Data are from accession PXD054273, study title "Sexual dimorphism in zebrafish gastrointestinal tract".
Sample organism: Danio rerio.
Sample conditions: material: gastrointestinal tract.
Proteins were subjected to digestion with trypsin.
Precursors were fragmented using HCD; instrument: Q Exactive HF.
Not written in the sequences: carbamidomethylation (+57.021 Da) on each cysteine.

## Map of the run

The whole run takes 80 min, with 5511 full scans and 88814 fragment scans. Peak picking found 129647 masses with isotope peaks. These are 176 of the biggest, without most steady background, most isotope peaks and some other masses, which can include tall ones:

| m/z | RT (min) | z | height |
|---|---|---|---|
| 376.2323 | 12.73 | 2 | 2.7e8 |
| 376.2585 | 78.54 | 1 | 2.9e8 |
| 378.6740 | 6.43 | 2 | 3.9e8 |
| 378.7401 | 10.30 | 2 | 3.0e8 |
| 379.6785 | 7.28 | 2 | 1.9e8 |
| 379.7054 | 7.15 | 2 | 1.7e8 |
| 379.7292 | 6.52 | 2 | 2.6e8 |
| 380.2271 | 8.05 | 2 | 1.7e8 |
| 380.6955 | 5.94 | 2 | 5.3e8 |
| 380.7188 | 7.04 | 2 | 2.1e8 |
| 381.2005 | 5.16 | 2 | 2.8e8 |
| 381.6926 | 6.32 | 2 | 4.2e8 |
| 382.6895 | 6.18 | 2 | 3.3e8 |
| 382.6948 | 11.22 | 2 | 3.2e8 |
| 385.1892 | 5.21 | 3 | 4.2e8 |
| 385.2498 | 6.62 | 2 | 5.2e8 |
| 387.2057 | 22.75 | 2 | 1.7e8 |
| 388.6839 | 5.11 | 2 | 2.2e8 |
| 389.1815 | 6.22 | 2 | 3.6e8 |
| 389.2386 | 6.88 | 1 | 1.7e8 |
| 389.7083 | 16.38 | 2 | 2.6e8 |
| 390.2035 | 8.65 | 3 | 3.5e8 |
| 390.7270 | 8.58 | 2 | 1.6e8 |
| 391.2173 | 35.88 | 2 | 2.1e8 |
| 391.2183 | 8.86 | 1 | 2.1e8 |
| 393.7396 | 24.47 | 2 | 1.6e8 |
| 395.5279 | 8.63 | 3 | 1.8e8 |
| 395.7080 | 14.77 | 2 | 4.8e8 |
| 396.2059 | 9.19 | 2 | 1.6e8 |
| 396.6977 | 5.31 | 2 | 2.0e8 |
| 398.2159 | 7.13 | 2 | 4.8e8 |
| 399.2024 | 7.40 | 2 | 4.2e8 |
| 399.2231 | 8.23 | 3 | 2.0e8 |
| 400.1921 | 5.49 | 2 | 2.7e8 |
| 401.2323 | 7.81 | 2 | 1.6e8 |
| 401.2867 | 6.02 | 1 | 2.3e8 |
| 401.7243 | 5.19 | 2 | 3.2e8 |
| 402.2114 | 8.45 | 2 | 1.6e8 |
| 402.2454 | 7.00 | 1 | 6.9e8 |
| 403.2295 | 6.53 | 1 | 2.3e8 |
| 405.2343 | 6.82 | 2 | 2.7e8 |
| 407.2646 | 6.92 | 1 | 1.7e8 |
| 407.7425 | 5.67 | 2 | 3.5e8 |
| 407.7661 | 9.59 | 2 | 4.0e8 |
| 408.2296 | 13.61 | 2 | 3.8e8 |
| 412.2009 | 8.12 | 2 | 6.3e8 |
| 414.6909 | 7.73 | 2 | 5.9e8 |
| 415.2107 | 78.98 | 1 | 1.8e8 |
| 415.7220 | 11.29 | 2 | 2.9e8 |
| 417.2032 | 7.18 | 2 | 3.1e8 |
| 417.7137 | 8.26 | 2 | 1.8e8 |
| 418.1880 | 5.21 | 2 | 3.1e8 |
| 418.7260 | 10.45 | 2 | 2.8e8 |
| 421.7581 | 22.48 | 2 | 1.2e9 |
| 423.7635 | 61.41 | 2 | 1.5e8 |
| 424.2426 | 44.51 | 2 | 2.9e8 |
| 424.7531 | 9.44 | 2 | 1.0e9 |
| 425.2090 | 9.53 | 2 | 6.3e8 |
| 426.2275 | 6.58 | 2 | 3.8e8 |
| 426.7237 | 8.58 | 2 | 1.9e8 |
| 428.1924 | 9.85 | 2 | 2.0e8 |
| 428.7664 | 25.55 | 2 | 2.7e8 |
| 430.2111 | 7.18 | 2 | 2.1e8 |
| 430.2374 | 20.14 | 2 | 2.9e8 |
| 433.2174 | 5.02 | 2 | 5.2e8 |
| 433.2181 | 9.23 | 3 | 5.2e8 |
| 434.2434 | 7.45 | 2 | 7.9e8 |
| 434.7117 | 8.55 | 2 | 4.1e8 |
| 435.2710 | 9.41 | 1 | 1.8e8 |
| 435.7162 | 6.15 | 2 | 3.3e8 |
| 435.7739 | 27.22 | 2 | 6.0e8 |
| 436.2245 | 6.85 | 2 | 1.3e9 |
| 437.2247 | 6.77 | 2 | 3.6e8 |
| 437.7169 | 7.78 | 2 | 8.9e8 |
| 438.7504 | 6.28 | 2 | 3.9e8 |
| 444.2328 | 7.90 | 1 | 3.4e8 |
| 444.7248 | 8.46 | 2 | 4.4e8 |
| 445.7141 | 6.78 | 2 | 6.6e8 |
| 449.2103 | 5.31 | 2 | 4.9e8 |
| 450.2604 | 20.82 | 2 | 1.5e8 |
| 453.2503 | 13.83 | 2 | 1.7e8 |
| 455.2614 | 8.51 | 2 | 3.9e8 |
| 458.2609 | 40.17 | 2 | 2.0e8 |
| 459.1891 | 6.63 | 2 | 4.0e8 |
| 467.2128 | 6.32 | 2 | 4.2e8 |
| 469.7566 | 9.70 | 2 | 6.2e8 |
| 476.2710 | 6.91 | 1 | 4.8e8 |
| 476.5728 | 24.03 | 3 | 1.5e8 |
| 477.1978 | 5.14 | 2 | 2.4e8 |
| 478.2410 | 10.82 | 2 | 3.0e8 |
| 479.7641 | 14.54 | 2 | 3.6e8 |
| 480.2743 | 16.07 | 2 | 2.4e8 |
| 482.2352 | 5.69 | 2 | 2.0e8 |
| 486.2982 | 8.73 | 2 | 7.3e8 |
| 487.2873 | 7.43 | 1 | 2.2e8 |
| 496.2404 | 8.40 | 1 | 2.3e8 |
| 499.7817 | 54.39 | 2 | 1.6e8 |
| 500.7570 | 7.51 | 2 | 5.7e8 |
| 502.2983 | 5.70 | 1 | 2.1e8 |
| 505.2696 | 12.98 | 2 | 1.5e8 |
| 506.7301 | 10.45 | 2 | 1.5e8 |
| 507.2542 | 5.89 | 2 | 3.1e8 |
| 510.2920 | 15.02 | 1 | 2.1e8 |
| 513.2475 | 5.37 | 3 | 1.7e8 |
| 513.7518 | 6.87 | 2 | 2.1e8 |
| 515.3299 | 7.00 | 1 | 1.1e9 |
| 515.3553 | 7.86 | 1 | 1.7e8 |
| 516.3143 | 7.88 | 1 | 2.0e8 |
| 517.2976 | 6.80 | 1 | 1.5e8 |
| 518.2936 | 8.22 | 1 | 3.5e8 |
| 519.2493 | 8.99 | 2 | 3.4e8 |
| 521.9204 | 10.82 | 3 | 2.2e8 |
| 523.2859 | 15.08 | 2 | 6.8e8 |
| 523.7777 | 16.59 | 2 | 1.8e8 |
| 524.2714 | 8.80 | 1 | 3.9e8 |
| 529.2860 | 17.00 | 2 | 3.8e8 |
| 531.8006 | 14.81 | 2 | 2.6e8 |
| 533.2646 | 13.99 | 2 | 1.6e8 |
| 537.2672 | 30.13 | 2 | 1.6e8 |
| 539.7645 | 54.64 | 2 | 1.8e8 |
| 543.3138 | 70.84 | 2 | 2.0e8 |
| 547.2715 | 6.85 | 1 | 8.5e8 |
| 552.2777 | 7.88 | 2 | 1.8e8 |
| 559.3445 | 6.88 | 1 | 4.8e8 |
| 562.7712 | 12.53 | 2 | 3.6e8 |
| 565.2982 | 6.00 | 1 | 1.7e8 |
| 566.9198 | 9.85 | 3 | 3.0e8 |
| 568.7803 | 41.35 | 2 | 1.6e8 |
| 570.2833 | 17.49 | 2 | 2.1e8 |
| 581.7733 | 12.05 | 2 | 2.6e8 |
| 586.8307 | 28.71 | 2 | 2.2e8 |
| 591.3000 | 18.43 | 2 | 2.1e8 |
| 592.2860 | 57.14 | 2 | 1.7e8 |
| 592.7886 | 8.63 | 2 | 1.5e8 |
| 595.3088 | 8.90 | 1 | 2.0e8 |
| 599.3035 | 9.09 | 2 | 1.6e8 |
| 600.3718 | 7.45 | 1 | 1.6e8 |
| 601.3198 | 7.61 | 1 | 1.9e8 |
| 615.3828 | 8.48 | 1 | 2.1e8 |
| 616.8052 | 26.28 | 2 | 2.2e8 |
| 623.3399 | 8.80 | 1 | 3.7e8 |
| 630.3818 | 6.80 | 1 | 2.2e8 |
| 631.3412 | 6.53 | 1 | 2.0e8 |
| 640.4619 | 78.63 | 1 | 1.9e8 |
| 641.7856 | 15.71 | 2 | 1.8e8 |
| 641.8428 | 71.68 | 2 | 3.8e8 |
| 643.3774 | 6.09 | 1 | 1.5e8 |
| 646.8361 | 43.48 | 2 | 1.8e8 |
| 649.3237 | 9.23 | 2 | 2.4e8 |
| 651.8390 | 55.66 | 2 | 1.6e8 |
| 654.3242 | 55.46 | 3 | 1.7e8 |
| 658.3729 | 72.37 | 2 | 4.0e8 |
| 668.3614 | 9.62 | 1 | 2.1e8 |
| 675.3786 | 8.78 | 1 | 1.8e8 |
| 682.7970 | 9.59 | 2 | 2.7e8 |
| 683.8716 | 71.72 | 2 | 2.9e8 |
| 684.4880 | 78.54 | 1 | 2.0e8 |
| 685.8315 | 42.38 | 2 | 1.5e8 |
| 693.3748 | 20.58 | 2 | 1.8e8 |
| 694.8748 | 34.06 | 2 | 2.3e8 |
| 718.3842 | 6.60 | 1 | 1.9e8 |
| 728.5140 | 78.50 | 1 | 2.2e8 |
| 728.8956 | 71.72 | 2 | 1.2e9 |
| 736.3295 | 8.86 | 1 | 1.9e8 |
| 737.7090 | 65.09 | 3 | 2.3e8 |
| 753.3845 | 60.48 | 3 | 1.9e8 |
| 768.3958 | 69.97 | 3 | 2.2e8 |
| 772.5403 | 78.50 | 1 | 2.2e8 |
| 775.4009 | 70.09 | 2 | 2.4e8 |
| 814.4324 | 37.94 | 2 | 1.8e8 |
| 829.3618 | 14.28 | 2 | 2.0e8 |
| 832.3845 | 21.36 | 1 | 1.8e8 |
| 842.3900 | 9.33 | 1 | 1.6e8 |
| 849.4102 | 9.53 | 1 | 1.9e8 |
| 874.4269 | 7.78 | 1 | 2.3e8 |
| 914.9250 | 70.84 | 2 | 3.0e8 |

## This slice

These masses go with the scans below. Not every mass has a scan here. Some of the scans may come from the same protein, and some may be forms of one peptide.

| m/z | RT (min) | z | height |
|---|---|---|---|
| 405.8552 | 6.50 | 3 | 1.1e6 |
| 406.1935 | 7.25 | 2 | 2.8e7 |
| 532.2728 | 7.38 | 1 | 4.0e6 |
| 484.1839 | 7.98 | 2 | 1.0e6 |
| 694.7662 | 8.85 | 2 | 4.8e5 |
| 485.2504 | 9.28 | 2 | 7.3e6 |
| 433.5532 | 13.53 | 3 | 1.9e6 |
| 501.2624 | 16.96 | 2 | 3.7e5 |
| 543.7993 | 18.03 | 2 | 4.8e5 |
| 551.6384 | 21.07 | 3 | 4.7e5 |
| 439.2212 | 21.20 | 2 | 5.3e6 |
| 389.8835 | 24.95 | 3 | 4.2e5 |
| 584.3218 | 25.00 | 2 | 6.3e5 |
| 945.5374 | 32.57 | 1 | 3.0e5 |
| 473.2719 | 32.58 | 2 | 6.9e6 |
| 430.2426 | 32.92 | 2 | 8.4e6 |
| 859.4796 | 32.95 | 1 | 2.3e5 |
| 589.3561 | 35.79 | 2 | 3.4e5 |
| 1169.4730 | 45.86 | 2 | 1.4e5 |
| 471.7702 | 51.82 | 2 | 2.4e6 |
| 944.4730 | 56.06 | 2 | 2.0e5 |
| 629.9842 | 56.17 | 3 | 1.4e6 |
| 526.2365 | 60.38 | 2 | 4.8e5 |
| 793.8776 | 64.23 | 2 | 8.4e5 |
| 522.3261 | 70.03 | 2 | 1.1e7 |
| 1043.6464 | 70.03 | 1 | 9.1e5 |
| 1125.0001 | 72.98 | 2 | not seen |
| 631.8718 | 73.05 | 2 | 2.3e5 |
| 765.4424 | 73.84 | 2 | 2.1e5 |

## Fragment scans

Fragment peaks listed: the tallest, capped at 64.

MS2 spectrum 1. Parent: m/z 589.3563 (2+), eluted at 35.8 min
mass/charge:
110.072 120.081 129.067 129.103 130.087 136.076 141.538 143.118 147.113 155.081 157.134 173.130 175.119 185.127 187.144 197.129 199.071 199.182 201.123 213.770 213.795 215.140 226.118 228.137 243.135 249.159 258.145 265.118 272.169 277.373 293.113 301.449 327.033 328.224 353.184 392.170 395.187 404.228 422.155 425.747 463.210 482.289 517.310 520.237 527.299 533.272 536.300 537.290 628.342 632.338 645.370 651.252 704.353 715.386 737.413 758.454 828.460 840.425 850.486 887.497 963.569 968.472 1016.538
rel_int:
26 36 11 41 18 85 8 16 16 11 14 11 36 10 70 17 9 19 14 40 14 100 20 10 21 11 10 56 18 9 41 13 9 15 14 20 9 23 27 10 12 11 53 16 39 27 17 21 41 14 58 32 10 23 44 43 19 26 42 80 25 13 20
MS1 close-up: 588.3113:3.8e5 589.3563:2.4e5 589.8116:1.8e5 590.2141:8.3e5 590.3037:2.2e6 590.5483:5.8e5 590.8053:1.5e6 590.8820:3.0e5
Putative peptide: TIILSIHQPR
Conf.: high
Annotation:
ion	m/z
Imm-H	110.07
y1	175.12
a2	187.14
b2-H2O	197.13
b2	215.14
y2	272.17
b3	328.22
y7²⁺	425.75
y8²⁺	482.29
y4	537.29
y6	737.41
y7	850.49
y8	963.57
Looks chimeric with: YEELQITAGR (2+, m/z 590.30): b2 293.11, y4 404.23, b3 422.16, y5 517.31, y6 645.37, y7 758.45, y8 887.50, y9 1016.54

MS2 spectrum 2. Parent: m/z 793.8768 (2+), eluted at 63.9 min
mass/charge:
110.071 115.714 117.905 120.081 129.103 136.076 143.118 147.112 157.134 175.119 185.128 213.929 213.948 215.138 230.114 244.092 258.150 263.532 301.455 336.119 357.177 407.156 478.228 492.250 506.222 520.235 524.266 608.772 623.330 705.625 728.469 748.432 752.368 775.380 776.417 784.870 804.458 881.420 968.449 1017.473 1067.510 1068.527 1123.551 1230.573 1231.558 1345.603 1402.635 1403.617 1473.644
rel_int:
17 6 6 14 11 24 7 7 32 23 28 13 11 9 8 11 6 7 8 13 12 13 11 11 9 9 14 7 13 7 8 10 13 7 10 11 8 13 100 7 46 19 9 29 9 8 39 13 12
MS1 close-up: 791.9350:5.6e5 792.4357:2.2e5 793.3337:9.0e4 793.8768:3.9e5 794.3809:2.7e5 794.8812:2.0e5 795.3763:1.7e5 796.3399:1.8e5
Putative peptide: IAGDYVSEEVWYR
Conf.: high
Annotation:
ion	m/z
Imm-Y	136.08
a2	157.13
y1	175.12
b2	185.13
AGD internal	244.09
GDY internal	336.12
b4	357.18
AGDY internal	407.16
b5	520.24
y3	524.27
y4	623.33
y5	752.37
p-H2O²⁺	784.87
y6	881.42
y7	968.45
y8	1067.51
y9	1230.57
b11-H2O	1231.56
y10	1345.60
y11	1402.64
y12	1473.64

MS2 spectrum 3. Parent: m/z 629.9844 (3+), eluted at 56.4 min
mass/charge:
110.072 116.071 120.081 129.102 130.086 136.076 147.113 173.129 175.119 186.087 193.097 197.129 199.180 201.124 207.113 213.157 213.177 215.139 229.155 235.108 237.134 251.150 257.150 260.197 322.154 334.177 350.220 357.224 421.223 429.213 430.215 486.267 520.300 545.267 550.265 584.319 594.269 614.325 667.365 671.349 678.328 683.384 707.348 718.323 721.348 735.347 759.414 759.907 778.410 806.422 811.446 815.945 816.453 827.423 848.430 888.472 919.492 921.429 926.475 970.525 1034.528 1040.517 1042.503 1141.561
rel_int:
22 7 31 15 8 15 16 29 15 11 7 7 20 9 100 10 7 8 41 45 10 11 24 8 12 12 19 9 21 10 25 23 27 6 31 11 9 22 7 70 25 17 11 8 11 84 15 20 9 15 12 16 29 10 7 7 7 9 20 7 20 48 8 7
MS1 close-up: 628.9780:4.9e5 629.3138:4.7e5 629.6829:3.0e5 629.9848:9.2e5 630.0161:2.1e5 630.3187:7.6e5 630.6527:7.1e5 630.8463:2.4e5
Putative peptide: SFVIHVQDNLGQEVM[+15.9949]R
Conf.: high
Annotation:
ion	m/z
Imm-H	110.07
Imm-F	120.08
y1	175.12
GQ internal	186.09
a2	207.11
b2	235.11
HV internal	237.13
IH internal	251.15
y2	322.15
b3	334.18
VIH internal	350.22
y3-CH4SO	357.22
y3	421.22
y4-CH4SO	486.27
y4	550.27
b5	584.32
y5-CH4SO	614.33
y6-CH4SO	671.35
y5	678.33
b6	683.38
y6-NH3	718.32
y12²⁺	721.35
y6	735.35
b7	811.45
y14²⁺	827.42
y7	848.43
b8	926.48
b9	1040.52
y10-CH4SO	1141.56

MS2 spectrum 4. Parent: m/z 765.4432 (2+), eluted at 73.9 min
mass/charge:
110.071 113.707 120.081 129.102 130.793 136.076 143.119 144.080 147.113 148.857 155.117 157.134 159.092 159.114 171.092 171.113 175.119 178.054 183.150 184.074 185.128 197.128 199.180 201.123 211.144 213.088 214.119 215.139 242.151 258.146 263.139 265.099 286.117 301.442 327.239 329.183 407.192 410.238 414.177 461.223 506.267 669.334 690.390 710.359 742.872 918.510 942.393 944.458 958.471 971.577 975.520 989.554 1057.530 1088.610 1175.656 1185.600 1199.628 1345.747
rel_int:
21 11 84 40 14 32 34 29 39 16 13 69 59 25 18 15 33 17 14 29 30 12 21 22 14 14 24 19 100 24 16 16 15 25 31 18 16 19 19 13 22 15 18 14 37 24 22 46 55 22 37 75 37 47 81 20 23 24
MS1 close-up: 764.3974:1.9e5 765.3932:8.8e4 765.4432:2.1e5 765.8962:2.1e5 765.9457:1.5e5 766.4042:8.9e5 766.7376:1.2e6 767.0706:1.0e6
Putative peptide: AIGLSVADLTETLVK
Conf.: high
Annotation:
ion	m/z
y1-H2O	129.10
y1	147.11
a2	157.13
b2	185.13
b3	242.15
GLS internal	258.15
y6	690.39
y8	918.51
y9	989.55
y10	1088.61
y11	1175.66
y13	1345.75

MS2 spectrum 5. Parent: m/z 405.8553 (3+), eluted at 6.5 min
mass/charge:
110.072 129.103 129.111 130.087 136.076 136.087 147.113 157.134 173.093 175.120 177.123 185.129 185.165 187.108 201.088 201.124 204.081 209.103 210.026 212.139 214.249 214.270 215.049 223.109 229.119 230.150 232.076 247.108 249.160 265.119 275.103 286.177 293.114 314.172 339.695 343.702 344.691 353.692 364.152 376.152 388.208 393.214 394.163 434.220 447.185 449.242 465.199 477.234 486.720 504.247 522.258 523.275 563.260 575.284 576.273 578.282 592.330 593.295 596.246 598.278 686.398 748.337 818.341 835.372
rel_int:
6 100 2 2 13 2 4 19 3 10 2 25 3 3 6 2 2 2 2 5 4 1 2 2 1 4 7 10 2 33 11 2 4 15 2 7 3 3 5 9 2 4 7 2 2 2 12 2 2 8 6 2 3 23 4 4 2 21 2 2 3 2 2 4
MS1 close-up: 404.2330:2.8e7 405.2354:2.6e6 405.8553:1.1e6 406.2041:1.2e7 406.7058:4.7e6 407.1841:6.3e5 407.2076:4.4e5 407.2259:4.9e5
Putative peptide: ATAHSANECVR
Conf.: fairly high
Annotation:
ion	m/z
Imm-H	110.07
b2	173.09
y1	175.12
y3-NH3²⁺	209.10
y3	434.22
y8²⁺	486.72
y4	563.26
y6	748.34
y7-NH3	818.34
y7	835.37

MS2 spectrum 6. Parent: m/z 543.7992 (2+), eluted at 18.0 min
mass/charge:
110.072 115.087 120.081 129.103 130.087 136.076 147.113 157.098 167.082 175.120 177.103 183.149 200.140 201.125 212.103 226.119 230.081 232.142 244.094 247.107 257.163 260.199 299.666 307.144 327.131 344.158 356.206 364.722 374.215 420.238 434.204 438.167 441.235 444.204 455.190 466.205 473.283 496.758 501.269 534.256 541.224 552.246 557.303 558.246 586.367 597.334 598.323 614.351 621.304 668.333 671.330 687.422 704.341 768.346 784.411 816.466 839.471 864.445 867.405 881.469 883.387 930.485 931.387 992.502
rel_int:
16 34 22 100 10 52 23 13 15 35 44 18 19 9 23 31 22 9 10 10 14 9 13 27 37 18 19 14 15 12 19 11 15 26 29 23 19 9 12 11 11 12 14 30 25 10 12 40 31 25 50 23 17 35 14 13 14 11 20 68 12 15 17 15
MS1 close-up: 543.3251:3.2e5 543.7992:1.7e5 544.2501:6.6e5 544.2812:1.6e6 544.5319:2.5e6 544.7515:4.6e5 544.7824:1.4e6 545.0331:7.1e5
Putative peptide: GVNETLVAQR
Conf.: high
Annotation:
ion	m/z
a2	129.10
b2	157.10
y1	175.12
y3-H2O	356.21
y3	374.22
y4	473.28
y5	586.37
y6	687.42
b8	784.41
y7	816.47
y8	930.49
Looks chimeric with: KKEDLPQPNDQPIINHCK (4+, m/z 544.28): y1 147.11, y2 307.14, y3 444.20, b4 501.27, y4 558.25, b5 614.35, y5 671.33, y7 881.47

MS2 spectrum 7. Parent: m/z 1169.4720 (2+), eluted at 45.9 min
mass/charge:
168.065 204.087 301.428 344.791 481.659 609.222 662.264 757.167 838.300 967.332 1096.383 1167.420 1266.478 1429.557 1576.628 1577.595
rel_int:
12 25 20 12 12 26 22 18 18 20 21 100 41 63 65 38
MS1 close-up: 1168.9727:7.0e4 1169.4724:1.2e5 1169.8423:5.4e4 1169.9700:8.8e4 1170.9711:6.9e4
Putative peptide: NSM[+15.9949]GQQVFYVAEENDCCNR at M+1
Conf.: high
Annotation:
ion	m/z
y4	609.22
b6	662.26
y6	838.30
y7	967.33
y8	1096.38
y9	1167.42
y10	1266.48
y11	1429.56
y12	1576.63

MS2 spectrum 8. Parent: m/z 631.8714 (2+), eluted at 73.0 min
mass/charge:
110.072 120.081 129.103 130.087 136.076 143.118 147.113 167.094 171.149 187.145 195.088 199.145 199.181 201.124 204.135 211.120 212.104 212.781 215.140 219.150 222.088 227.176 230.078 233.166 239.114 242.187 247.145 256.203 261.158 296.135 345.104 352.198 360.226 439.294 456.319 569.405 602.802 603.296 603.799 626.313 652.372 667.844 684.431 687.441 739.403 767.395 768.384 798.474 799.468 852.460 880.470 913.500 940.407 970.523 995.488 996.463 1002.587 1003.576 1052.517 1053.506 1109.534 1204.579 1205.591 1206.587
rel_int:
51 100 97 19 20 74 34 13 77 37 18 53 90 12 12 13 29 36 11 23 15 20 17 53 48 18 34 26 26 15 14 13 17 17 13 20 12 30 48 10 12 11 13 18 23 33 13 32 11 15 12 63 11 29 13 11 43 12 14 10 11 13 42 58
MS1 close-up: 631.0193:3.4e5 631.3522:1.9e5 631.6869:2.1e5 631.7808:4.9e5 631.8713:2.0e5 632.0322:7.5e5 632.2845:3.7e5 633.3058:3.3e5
Putative peptide: LFDSLTLLVGGK
Conf.: high
Annotation:
ion	m/z
Imm-F	120.08
y1-H2O	129.10
y1-NH3	130.09
y1	147.11
y2	204.14
a2	233.17
b2	261.16
y4	360.23
y7	687.44
b9	1002.59

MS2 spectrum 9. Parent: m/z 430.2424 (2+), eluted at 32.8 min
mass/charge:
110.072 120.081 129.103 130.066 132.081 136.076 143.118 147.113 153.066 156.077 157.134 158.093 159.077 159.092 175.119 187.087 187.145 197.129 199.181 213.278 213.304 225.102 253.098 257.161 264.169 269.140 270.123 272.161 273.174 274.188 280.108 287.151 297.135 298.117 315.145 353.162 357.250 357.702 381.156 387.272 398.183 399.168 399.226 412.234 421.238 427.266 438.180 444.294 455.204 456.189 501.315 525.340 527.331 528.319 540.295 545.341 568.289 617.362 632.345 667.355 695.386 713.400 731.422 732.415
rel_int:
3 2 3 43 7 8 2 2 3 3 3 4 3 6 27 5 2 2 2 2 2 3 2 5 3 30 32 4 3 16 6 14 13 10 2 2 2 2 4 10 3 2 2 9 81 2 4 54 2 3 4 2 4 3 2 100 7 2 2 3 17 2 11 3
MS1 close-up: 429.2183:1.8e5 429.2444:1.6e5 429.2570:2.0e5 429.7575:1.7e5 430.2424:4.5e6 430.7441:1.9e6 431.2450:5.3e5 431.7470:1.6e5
Putative peptide: QWTGLVR
Conf.: high
Annotation:
ion	m/z
y1-NH3	158.09
TG internal	159.08
Imm-W	159.09
y1	175.12
y2-NH3	257.16
y5-H2O²⁺	264.17
TGL internal	272.16
y5²⁺	273.17
y2	274.19
a2	287.15
b2-H2O	297.14
b2-NH3	298.12
b2	315.15
y6-NH3²⁺	357.70
y3	387.27
b3-H2O	398.18
b3-NH3	399.17
p-H2O²⁺	421.24
y4-NH3	427.27
y4	444.29
b4-H2O	455.20
b4-NH3	456.19
y5-H2O	527.33
y5-NH3	528.32
y5	545.34
b5-H2O	568.29
b6-H2O	667.36
y6	731.42

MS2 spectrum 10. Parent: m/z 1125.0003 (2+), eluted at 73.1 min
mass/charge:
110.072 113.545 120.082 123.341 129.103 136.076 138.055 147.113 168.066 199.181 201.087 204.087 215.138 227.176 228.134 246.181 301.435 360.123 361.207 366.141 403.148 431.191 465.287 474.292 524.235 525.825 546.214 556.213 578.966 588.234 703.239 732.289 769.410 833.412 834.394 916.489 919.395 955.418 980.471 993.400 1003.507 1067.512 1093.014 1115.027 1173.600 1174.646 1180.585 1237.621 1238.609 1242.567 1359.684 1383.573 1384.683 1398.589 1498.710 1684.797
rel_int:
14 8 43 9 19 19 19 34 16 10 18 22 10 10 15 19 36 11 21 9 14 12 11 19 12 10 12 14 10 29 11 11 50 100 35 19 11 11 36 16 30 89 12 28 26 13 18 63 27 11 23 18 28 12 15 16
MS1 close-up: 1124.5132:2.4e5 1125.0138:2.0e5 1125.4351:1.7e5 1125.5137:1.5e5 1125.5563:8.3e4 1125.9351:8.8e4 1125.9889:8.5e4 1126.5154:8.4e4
Putative peptide: EAFTDADNFGISFPM[+15.9949]DLDVK at M+1
Conf.: low
Other candidates: EAFTDADN[+0.9840]FGISFPM[+15.9949]DLDVK (very low)
The extra dalton could be deamidation or an isotope peak.
Annotation, assuming the first:
ion	m/z
Imm-F	120.08
y1-H2O	129.10
y1	147.11
b2	201.09
y2	246.18
PM[+15.9949]D internal	360.12
y3	361.21
TDAD internal	403.15
b4-H2O	431.19
y4	474.29
b5-H2O	546.21
PM[+15.9949]DLD internal	588.23
b7-H2O	732.29
y7-CH4SO	769.41
y7	833.41
y15-NH3²⁺	834.39
y8	980.47
b9-H2O	993.40
y9-CH4SO	1003.51
y9	1067.51
y10	1180.59
y11	1237.62
y12	1384.68
b13-NH3	1398.59
y13	1498.71
y15	1684.80

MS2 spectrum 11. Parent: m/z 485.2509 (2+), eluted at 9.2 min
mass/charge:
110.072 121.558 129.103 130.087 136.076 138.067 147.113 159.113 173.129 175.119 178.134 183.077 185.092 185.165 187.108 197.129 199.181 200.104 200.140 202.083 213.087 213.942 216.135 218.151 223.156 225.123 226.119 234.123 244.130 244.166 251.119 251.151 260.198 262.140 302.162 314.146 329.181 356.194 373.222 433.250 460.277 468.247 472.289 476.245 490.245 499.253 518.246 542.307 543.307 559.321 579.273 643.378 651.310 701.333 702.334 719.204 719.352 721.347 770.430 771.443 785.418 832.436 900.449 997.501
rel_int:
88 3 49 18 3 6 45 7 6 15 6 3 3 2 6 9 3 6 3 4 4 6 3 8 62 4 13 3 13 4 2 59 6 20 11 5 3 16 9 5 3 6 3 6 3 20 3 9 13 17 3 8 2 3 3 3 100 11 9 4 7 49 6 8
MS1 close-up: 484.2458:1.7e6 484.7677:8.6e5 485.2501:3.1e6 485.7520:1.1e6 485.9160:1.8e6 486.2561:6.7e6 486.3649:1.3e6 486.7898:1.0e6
Putative peptide: HLCSVPTR
Conf.: high
Annotation:
ion	m/z
Imm-H	110.07
SV-CO internal	159.11
y1	175.12
SV internal	187.11
VP internal	197.13
a2	223.16
b2	251.15
y3-NH3	356.19
y3	373.22
y4	472.29
p-H2O²⁺	476.25
y5	559.32
b5-H2O	579.27
y6	719.35
y7	832.44

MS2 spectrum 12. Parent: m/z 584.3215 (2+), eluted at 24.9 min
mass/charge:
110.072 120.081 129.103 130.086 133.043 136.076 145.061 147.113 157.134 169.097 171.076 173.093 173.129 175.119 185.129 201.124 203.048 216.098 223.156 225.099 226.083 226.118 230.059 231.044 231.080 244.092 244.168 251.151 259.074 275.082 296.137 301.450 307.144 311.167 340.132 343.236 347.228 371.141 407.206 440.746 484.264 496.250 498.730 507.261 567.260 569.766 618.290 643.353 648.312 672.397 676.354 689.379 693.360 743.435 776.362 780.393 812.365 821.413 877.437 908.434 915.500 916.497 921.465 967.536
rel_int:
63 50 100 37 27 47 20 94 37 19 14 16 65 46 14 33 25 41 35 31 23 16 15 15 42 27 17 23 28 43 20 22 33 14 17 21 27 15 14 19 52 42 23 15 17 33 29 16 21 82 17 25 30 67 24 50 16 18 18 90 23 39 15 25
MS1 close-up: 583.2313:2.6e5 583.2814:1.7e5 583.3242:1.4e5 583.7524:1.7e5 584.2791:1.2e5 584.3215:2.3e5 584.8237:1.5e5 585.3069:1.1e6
Putative peptide: SLSHAPLDSLK
Conf.: high
Annotation:
ion	m/z
Imm-H	110.07
y1-H2O	129.10
y1-NH3	130.09
y1	147.11
a2	173.13
b2	201.12
SHA internal	296.14
y3	347.23
b4-H2O	407.21
y8²⁺	440.75
y9²⁺	484.26
b5	496.25
y6	672.40
y7	743.44
b8	821.41
b9	908.43
y9	967.54

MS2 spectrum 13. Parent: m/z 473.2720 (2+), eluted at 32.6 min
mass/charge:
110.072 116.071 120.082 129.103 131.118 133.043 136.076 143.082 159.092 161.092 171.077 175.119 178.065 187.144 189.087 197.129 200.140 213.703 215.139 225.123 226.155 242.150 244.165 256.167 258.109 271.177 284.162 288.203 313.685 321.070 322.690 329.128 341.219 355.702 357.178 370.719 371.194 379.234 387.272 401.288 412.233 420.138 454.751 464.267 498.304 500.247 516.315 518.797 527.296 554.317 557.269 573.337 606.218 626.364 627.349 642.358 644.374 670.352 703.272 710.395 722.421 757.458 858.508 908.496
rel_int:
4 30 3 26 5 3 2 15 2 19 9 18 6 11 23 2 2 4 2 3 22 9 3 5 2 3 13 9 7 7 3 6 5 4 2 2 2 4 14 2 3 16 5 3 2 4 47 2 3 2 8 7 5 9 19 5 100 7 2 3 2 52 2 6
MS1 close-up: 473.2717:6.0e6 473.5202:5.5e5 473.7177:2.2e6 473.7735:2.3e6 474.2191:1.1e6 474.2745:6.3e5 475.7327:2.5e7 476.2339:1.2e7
Putative peptide: STIQEVLR
Conf.: high
Annotation:
ion	m/z
a2	161.09
b2-H2O	171.08
y1	175.12
TI-CO internal	187.14
b2	189.09
TI-H2O internal	197.13
TI internal	215.14
IQ internal	242.15
QE internal	258.11
y2-NH3	271.18
b3-H2O	284.16
y2	288.20
y5-H2O²⁺	313.69
y5²⁺	322.69
QEV internal	357.18
y6-NH3²⁺	370.72
IQE internal	371.19
y6²⁺	379.23
y3	387.27
p-H2O²⁺	464.27
y4-H2O	498.30
y4	516.32
y5-H2O	626.36
y5-NH3	627.35
y5	644.37
y6	757.46
y7	858.51
Looks chimeric with: CCVWPKP (2+, m/z 473.72): y1 116.07, y2 244.17, b2 321.07, y3 341.22, b3 420.14, y4 527.30, b4 606.22, b5 703.27

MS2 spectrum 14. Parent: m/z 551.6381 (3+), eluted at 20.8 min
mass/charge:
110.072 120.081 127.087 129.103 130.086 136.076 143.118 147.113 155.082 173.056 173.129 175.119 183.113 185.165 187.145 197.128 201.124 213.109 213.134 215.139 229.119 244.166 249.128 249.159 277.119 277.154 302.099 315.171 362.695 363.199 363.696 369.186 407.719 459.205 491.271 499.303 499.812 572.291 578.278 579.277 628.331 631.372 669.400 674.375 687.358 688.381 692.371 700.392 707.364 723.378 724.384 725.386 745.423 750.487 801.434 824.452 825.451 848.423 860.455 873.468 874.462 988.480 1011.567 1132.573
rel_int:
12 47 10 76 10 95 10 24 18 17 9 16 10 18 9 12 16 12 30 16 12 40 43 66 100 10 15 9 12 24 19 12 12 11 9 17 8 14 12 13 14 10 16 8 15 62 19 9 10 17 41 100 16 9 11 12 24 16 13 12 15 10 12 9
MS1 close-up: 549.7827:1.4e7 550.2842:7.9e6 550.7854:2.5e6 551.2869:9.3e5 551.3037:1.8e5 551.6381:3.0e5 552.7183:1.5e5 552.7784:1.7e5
Putative peptide: YIGGLHCTPAKPLPK at M+1
Conf.: medium
Annotation:
ion	m/z
Imm-H	110.07
y1-H2O	129.10
y1-NH3	130.09
Imm-Y	136.08
y1	147.11
y2	244.17
a2	249.16
b2	277.15
y13²⁺	688.38
y7	750.49
y9	1011.57

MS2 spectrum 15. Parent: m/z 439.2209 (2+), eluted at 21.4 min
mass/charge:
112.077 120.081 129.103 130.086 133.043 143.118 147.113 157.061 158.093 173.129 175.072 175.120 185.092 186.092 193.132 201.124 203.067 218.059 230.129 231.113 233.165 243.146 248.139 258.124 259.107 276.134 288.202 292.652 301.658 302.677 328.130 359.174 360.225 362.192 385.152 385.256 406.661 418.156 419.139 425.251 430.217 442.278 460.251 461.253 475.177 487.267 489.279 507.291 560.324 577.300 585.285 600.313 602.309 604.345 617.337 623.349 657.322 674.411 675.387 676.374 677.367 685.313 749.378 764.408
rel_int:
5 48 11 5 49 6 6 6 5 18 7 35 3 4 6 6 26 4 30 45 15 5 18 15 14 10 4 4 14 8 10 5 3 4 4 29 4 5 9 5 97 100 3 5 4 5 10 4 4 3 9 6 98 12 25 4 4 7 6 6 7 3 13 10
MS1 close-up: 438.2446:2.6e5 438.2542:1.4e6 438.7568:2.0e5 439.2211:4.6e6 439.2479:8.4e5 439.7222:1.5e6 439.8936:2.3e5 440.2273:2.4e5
Putative peptide: QFCGPLR
Conf.: high
Annotation:
ion	m/z
Imm-F	120.08
Imm-C(cam)	133.04
y1-NH3	158.09
y1	175.12
CG internal	218.06
a2	248.14
b2-H2O	258.12
b2-NH3	259.11
b2	276.13
y2	288.20
y5²⁺	301.66
y3	385.26
b3-H2O	418.16
b3-NH3	419.14
y4-NH3	425.25
p-H2O²⁺	430.22
y4	442.28
b4-H2O	475.18
y5-NH3	585.29
y5	602.31
b6-H2O	685.31
y6	749.38

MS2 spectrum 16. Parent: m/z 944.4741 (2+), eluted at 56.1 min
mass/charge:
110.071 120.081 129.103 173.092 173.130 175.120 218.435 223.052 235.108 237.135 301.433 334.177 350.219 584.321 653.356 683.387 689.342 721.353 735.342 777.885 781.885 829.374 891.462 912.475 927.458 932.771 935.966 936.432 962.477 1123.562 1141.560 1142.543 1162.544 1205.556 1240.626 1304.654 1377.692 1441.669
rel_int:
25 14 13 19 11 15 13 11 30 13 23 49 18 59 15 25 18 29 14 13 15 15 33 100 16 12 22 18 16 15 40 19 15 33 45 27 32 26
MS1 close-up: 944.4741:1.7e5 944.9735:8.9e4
The same neutral mass as scan 3, in a different charge state and at about the same time. The peaks in common include that scan's b2, b3, b5, b6, y1, y6 and y12²⁺.
Putative peptide: SFVIHVQDNLGQEVM[+15.9949]R
Conf.: high
Annotation:
ion	m/z
Imm-H	110.07
Imm-F	120.08
y1	175.12
b2	235.11
b3	334.18
VIH internal	350.22
b5	584.32
b6	683.39
y12²⁺	721.35
y6	735.34
y13²⁺	777.89
p-CH4SO²⁺	912.48
p-NH3²⁺	935.97
y8	962.48
y10-CH4SO	1141.56
y10	1205.56
y11-CH4SO	1240.63
y12-CH4SO	1377.69
y12	1441.67

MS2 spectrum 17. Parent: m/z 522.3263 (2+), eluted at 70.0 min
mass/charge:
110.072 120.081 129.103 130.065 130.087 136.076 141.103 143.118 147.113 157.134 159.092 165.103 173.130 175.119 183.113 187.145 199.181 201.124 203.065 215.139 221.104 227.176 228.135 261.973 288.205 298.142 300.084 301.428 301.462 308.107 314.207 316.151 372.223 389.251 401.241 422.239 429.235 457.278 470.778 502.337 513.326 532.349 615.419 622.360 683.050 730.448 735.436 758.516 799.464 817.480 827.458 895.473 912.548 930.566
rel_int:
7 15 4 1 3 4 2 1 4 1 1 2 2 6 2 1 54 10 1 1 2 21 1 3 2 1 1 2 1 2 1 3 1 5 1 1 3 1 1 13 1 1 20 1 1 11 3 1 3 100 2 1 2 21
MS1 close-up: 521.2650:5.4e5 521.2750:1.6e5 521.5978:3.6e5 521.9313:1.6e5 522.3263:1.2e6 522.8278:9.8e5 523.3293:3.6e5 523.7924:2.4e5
Putative peptide: ILSDILTLR
Conf.: high
Annotation:
ion	m/z
LS-CO internal	173.13
y1	175.12
LS-H2O internal	183.11
LT-CO internal	187.15
a2	199.18
LS internal	201.12
SD internal	203.07
LT internal	215.14
b2	227.18
y2	288.21
LSD-H2O internal	298.14
b3	314.21
LSD internal	316.15
y3-NH3	372.22
y3	389.25
a4	401.24
b4	429.24
y8-NH3²⁺	457.28
y4	502.34
p-H2O²⁺	513.33
y5	615.42
y6	730.45
y7-H2O	799.46
y7	817.48
y8-H2O	912.55
y8	930.57
Looks chimeric with: FCLSLFQK (2+, m/z 521.77): y1 147.11, b2 308.11, y3 422.24, y5 622.36, y6 735.44, y7 895.47

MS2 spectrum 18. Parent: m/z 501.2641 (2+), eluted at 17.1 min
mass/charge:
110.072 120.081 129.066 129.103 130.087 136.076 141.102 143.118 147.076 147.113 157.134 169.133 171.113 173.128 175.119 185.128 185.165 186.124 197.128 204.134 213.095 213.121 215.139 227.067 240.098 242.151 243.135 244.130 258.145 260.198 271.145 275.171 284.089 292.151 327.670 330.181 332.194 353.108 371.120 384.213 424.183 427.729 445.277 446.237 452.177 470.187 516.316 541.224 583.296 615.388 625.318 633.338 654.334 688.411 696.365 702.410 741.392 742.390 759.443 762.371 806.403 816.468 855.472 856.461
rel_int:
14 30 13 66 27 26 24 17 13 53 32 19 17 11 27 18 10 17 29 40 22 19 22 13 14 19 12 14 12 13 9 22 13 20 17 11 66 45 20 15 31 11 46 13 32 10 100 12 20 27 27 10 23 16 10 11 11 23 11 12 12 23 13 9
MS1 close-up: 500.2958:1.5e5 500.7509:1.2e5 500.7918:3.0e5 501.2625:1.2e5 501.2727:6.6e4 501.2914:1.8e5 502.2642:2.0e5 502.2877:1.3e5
Putative peptide: FSLAHAAER
Conf.: fairly high
Annotation:
ion	m/z
Imm-H	110.07
Imm-F	120.08
y1	175.12
y5²⁺	292.15
y6²⁺	327.67
b3-H2O	330.18
y7²⁺	384.21
y8²⁺	427.73
y4	446.24
y5	583.30
y6	654.33

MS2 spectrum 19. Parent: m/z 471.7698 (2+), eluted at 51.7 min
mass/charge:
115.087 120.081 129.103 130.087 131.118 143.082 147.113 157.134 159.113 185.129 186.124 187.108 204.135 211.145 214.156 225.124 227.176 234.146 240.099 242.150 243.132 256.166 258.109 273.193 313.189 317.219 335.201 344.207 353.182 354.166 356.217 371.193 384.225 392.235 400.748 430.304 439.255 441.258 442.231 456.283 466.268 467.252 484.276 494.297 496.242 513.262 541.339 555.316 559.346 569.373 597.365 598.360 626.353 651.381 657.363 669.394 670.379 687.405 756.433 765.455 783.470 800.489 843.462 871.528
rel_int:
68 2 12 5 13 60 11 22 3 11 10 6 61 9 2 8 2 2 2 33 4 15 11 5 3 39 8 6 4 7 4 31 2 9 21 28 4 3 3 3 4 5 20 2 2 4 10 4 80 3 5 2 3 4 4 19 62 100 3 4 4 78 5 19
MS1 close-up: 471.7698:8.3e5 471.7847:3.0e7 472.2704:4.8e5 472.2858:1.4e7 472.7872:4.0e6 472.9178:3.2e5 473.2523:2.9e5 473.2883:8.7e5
Putative peptide: VSVYFLSK
Conf.: fairly high
Annotation:
ion	m/z
Imm-F	120.08
y1-H2O	129.10
y1-NH3	130.09
y1	147.11
a2	159.11
b2	187.11
y2	234.15
y4	494.30
y5	657.36
y6	756.43
y7	843.46

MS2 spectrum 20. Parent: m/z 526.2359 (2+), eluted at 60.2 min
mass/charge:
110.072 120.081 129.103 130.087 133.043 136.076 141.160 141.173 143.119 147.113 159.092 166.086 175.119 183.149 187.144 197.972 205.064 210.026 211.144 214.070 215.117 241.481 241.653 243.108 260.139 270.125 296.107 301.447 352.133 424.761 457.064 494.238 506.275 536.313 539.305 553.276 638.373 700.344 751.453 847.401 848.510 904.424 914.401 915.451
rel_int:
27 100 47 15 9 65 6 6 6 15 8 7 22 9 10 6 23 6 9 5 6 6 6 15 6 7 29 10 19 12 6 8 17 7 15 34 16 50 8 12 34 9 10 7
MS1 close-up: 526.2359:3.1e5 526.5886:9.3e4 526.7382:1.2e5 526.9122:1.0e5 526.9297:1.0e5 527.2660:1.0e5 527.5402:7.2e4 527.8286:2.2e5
Putative peptide: M[+15.9949]GFFGFSSR
Conf.: high
Annotation:
ion	m/z
Imm-F	120.08
y1	175.12
b2	205.06
b3	352.13
p-CH4SO²⁺	494.24
y5	553.28
y6	700.34
y7	847.40
y8	904.42

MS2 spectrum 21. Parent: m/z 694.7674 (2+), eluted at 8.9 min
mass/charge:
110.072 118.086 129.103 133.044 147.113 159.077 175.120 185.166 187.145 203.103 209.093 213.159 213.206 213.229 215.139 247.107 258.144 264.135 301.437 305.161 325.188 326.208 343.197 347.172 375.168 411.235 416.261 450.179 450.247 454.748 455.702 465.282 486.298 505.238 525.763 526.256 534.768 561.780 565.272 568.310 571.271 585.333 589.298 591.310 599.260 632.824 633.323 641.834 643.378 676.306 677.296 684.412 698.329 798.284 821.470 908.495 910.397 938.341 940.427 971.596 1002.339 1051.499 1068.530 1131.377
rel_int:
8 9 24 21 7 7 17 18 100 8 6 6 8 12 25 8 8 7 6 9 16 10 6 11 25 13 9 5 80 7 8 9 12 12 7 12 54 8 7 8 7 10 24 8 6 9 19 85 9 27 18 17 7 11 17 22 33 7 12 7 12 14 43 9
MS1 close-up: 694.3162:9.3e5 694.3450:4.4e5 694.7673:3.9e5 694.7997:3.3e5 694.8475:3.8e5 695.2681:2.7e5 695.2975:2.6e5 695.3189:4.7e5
Putative peptide: TGVEGM[+15.9949]SCDTCR
Conf.: low
Annotation:
ion	m/z
Imm-C(cam)	133.04
b2	159.08
y1	175.12
b3	258.14
y6	798.28
y8-CH4SO	938.34
y8	1002.34
y9	1131.38

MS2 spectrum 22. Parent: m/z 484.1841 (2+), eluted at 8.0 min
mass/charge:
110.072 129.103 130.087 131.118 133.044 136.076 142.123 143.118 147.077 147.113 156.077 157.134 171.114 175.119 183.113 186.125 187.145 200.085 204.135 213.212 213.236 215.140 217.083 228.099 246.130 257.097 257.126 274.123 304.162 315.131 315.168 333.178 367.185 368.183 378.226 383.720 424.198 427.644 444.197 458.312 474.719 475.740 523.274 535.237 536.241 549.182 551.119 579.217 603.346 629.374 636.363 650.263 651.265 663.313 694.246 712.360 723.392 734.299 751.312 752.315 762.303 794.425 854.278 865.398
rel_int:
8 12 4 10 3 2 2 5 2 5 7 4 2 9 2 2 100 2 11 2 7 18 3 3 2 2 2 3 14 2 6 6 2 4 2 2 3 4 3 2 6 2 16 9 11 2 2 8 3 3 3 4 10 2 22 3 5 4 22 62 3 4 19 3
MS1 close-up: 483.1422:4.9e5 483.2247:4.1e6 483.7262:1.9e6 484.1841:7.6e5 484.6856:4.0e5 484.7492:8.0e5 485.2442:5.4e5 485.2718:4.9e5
Putative peptide: LCDCDER
Conf.: high
Annotation:
ion	m/z
Imm-C(cam)	133.04
y1	175.12
a2	246.13
b2	274.12
y2	304.16
y6²⁺	427.64
b4	549.18
y4	579.22
y5	694.25
y6	854.28
Looks chimeric with: TLTDSDEGK (2+, m/z 483.22): y1 147.11, y2 204.14, b2 215.14, y3 333.18, y5 535.24, y6 650.26, y7 751.31

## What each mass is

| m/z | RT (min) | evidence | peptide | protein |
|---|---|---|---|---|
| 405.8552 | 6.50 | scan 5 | ATAHSANECVR | lamc3 |
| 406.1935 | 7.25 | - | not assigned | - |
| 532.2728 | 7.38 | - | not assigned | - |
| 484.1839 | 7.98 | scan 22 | LCDCDER | lamc3 |
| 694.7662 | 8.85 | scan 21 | TGVEGM[+15.9949]SCDTCR (uncertain) | lamc3, if the peptide is right |
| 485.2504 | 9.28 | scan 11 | HLCSVPTR | ap2a1 |
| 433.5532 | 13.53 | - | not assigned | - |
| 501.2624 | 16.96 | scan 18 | FSLAHAAER | ugt2b6 |
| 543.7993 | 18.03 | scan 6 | GVNETLVAQR | relch |
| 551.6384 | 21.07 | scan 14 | YIGGLHCTPAKPLPK at M+1 (uncertain) | ugt2b6, if the peptide is right |
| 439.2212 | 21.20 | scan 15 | QFCGPLR | si:ch211-71m22.1 |
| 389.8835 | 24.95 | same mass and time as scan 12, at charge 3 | SLSHAPLDSLK | relch |
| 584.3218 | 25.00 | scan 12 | SLSHAPLDSLK | relch |
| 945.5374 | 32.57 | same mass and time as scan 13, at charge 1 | STIQEVLR | ap2a1 |
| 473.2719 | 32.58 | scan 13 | STIQEVLR | ap2a1 |
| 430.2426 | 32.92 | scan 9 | QWTGLVR | si:ch211-71m22.1 |
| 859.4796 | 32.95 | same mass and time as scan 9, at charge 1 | QWTGLVR | si:ch211-71m22.1 |
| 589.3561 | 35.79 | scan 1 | TIILSIHQPR | abcg2a |
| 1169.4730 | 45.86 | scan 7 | NSM[+15.9949]GQQVFYVAEENDCCNR at M+1 | si:ch211-71m22.1 |
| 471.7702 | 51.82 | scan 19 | VSVYFLSK | abcg2a |
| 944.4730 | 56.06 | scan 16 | SFVIHVQDNLGQEVM[+15.9949]R | si:ch211-71m22.1 |
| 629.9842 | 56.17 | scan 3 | SFVIHVQDNLGQEVM[+15.9949]R | si:ch211-71m22.1 |
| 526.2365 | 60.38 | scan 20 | M[+15.9949]GFFGFSSR | lamc3 |
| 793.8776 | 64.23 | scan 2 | IAGDYVSEEVWYR | ap2a1 |
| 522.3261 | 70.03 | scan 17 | ILSDILTLR | abcg2a |
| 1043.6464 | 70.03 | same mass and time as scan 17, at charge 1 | ILSDILTLR | abcg2a |
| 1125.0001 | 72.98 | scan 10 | EAFTDADNFGISFPM[+15.9949]DLDVK at M+1 (uncertain) | si:ch211-71m22.1 |
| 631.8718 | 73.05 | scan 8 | LFDSLTLLVGGK | abcg2a |
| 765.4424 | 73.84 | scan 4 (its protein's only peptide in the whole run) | AIGLSVADLTETLVK | ldhba (rests on one peptide) |

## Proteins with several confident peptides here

- Scans 1, 8, 17 and 19: 4 peptides of Broad substrate specificity ATP-binding cassette transporter ABCG2 isoform X1 (abcg2a, A0AC58IKR8). These scans cover residues 232-241, 247-258 and 460-476 of its 644 residues.
- Scans 2, 11 and 13: 3 peptides of AP-2 complex subunit alpha (ap2a1, A0AB32TP30). These scans cover residues 452-464, 531-538 and 557-564 of its 980 residues.
- Scans 3, 7, 9, 10, 15 and 16: 5 peptides of Phospholipid scramblase (si:ch211-71m22.1, A5WVT4). These scans cover residues 87-128 and 216-242 of its 263 residues.
- Scans 5, 20 and 22: 3 peptides of Laminin subunit gamma-3 (lamc3, F1QPJ1). These scans cover residues 315-325, 428-434 and 958-966 of its 1643 residues. Scan 21 may belong here too.
- Scans 6 and 12: 2 peptides of RAB11-binding protein RELCH homolog (relch, Q6P6Y1). These scans cover residues 912-922 and 967-976 of its 1189 residues.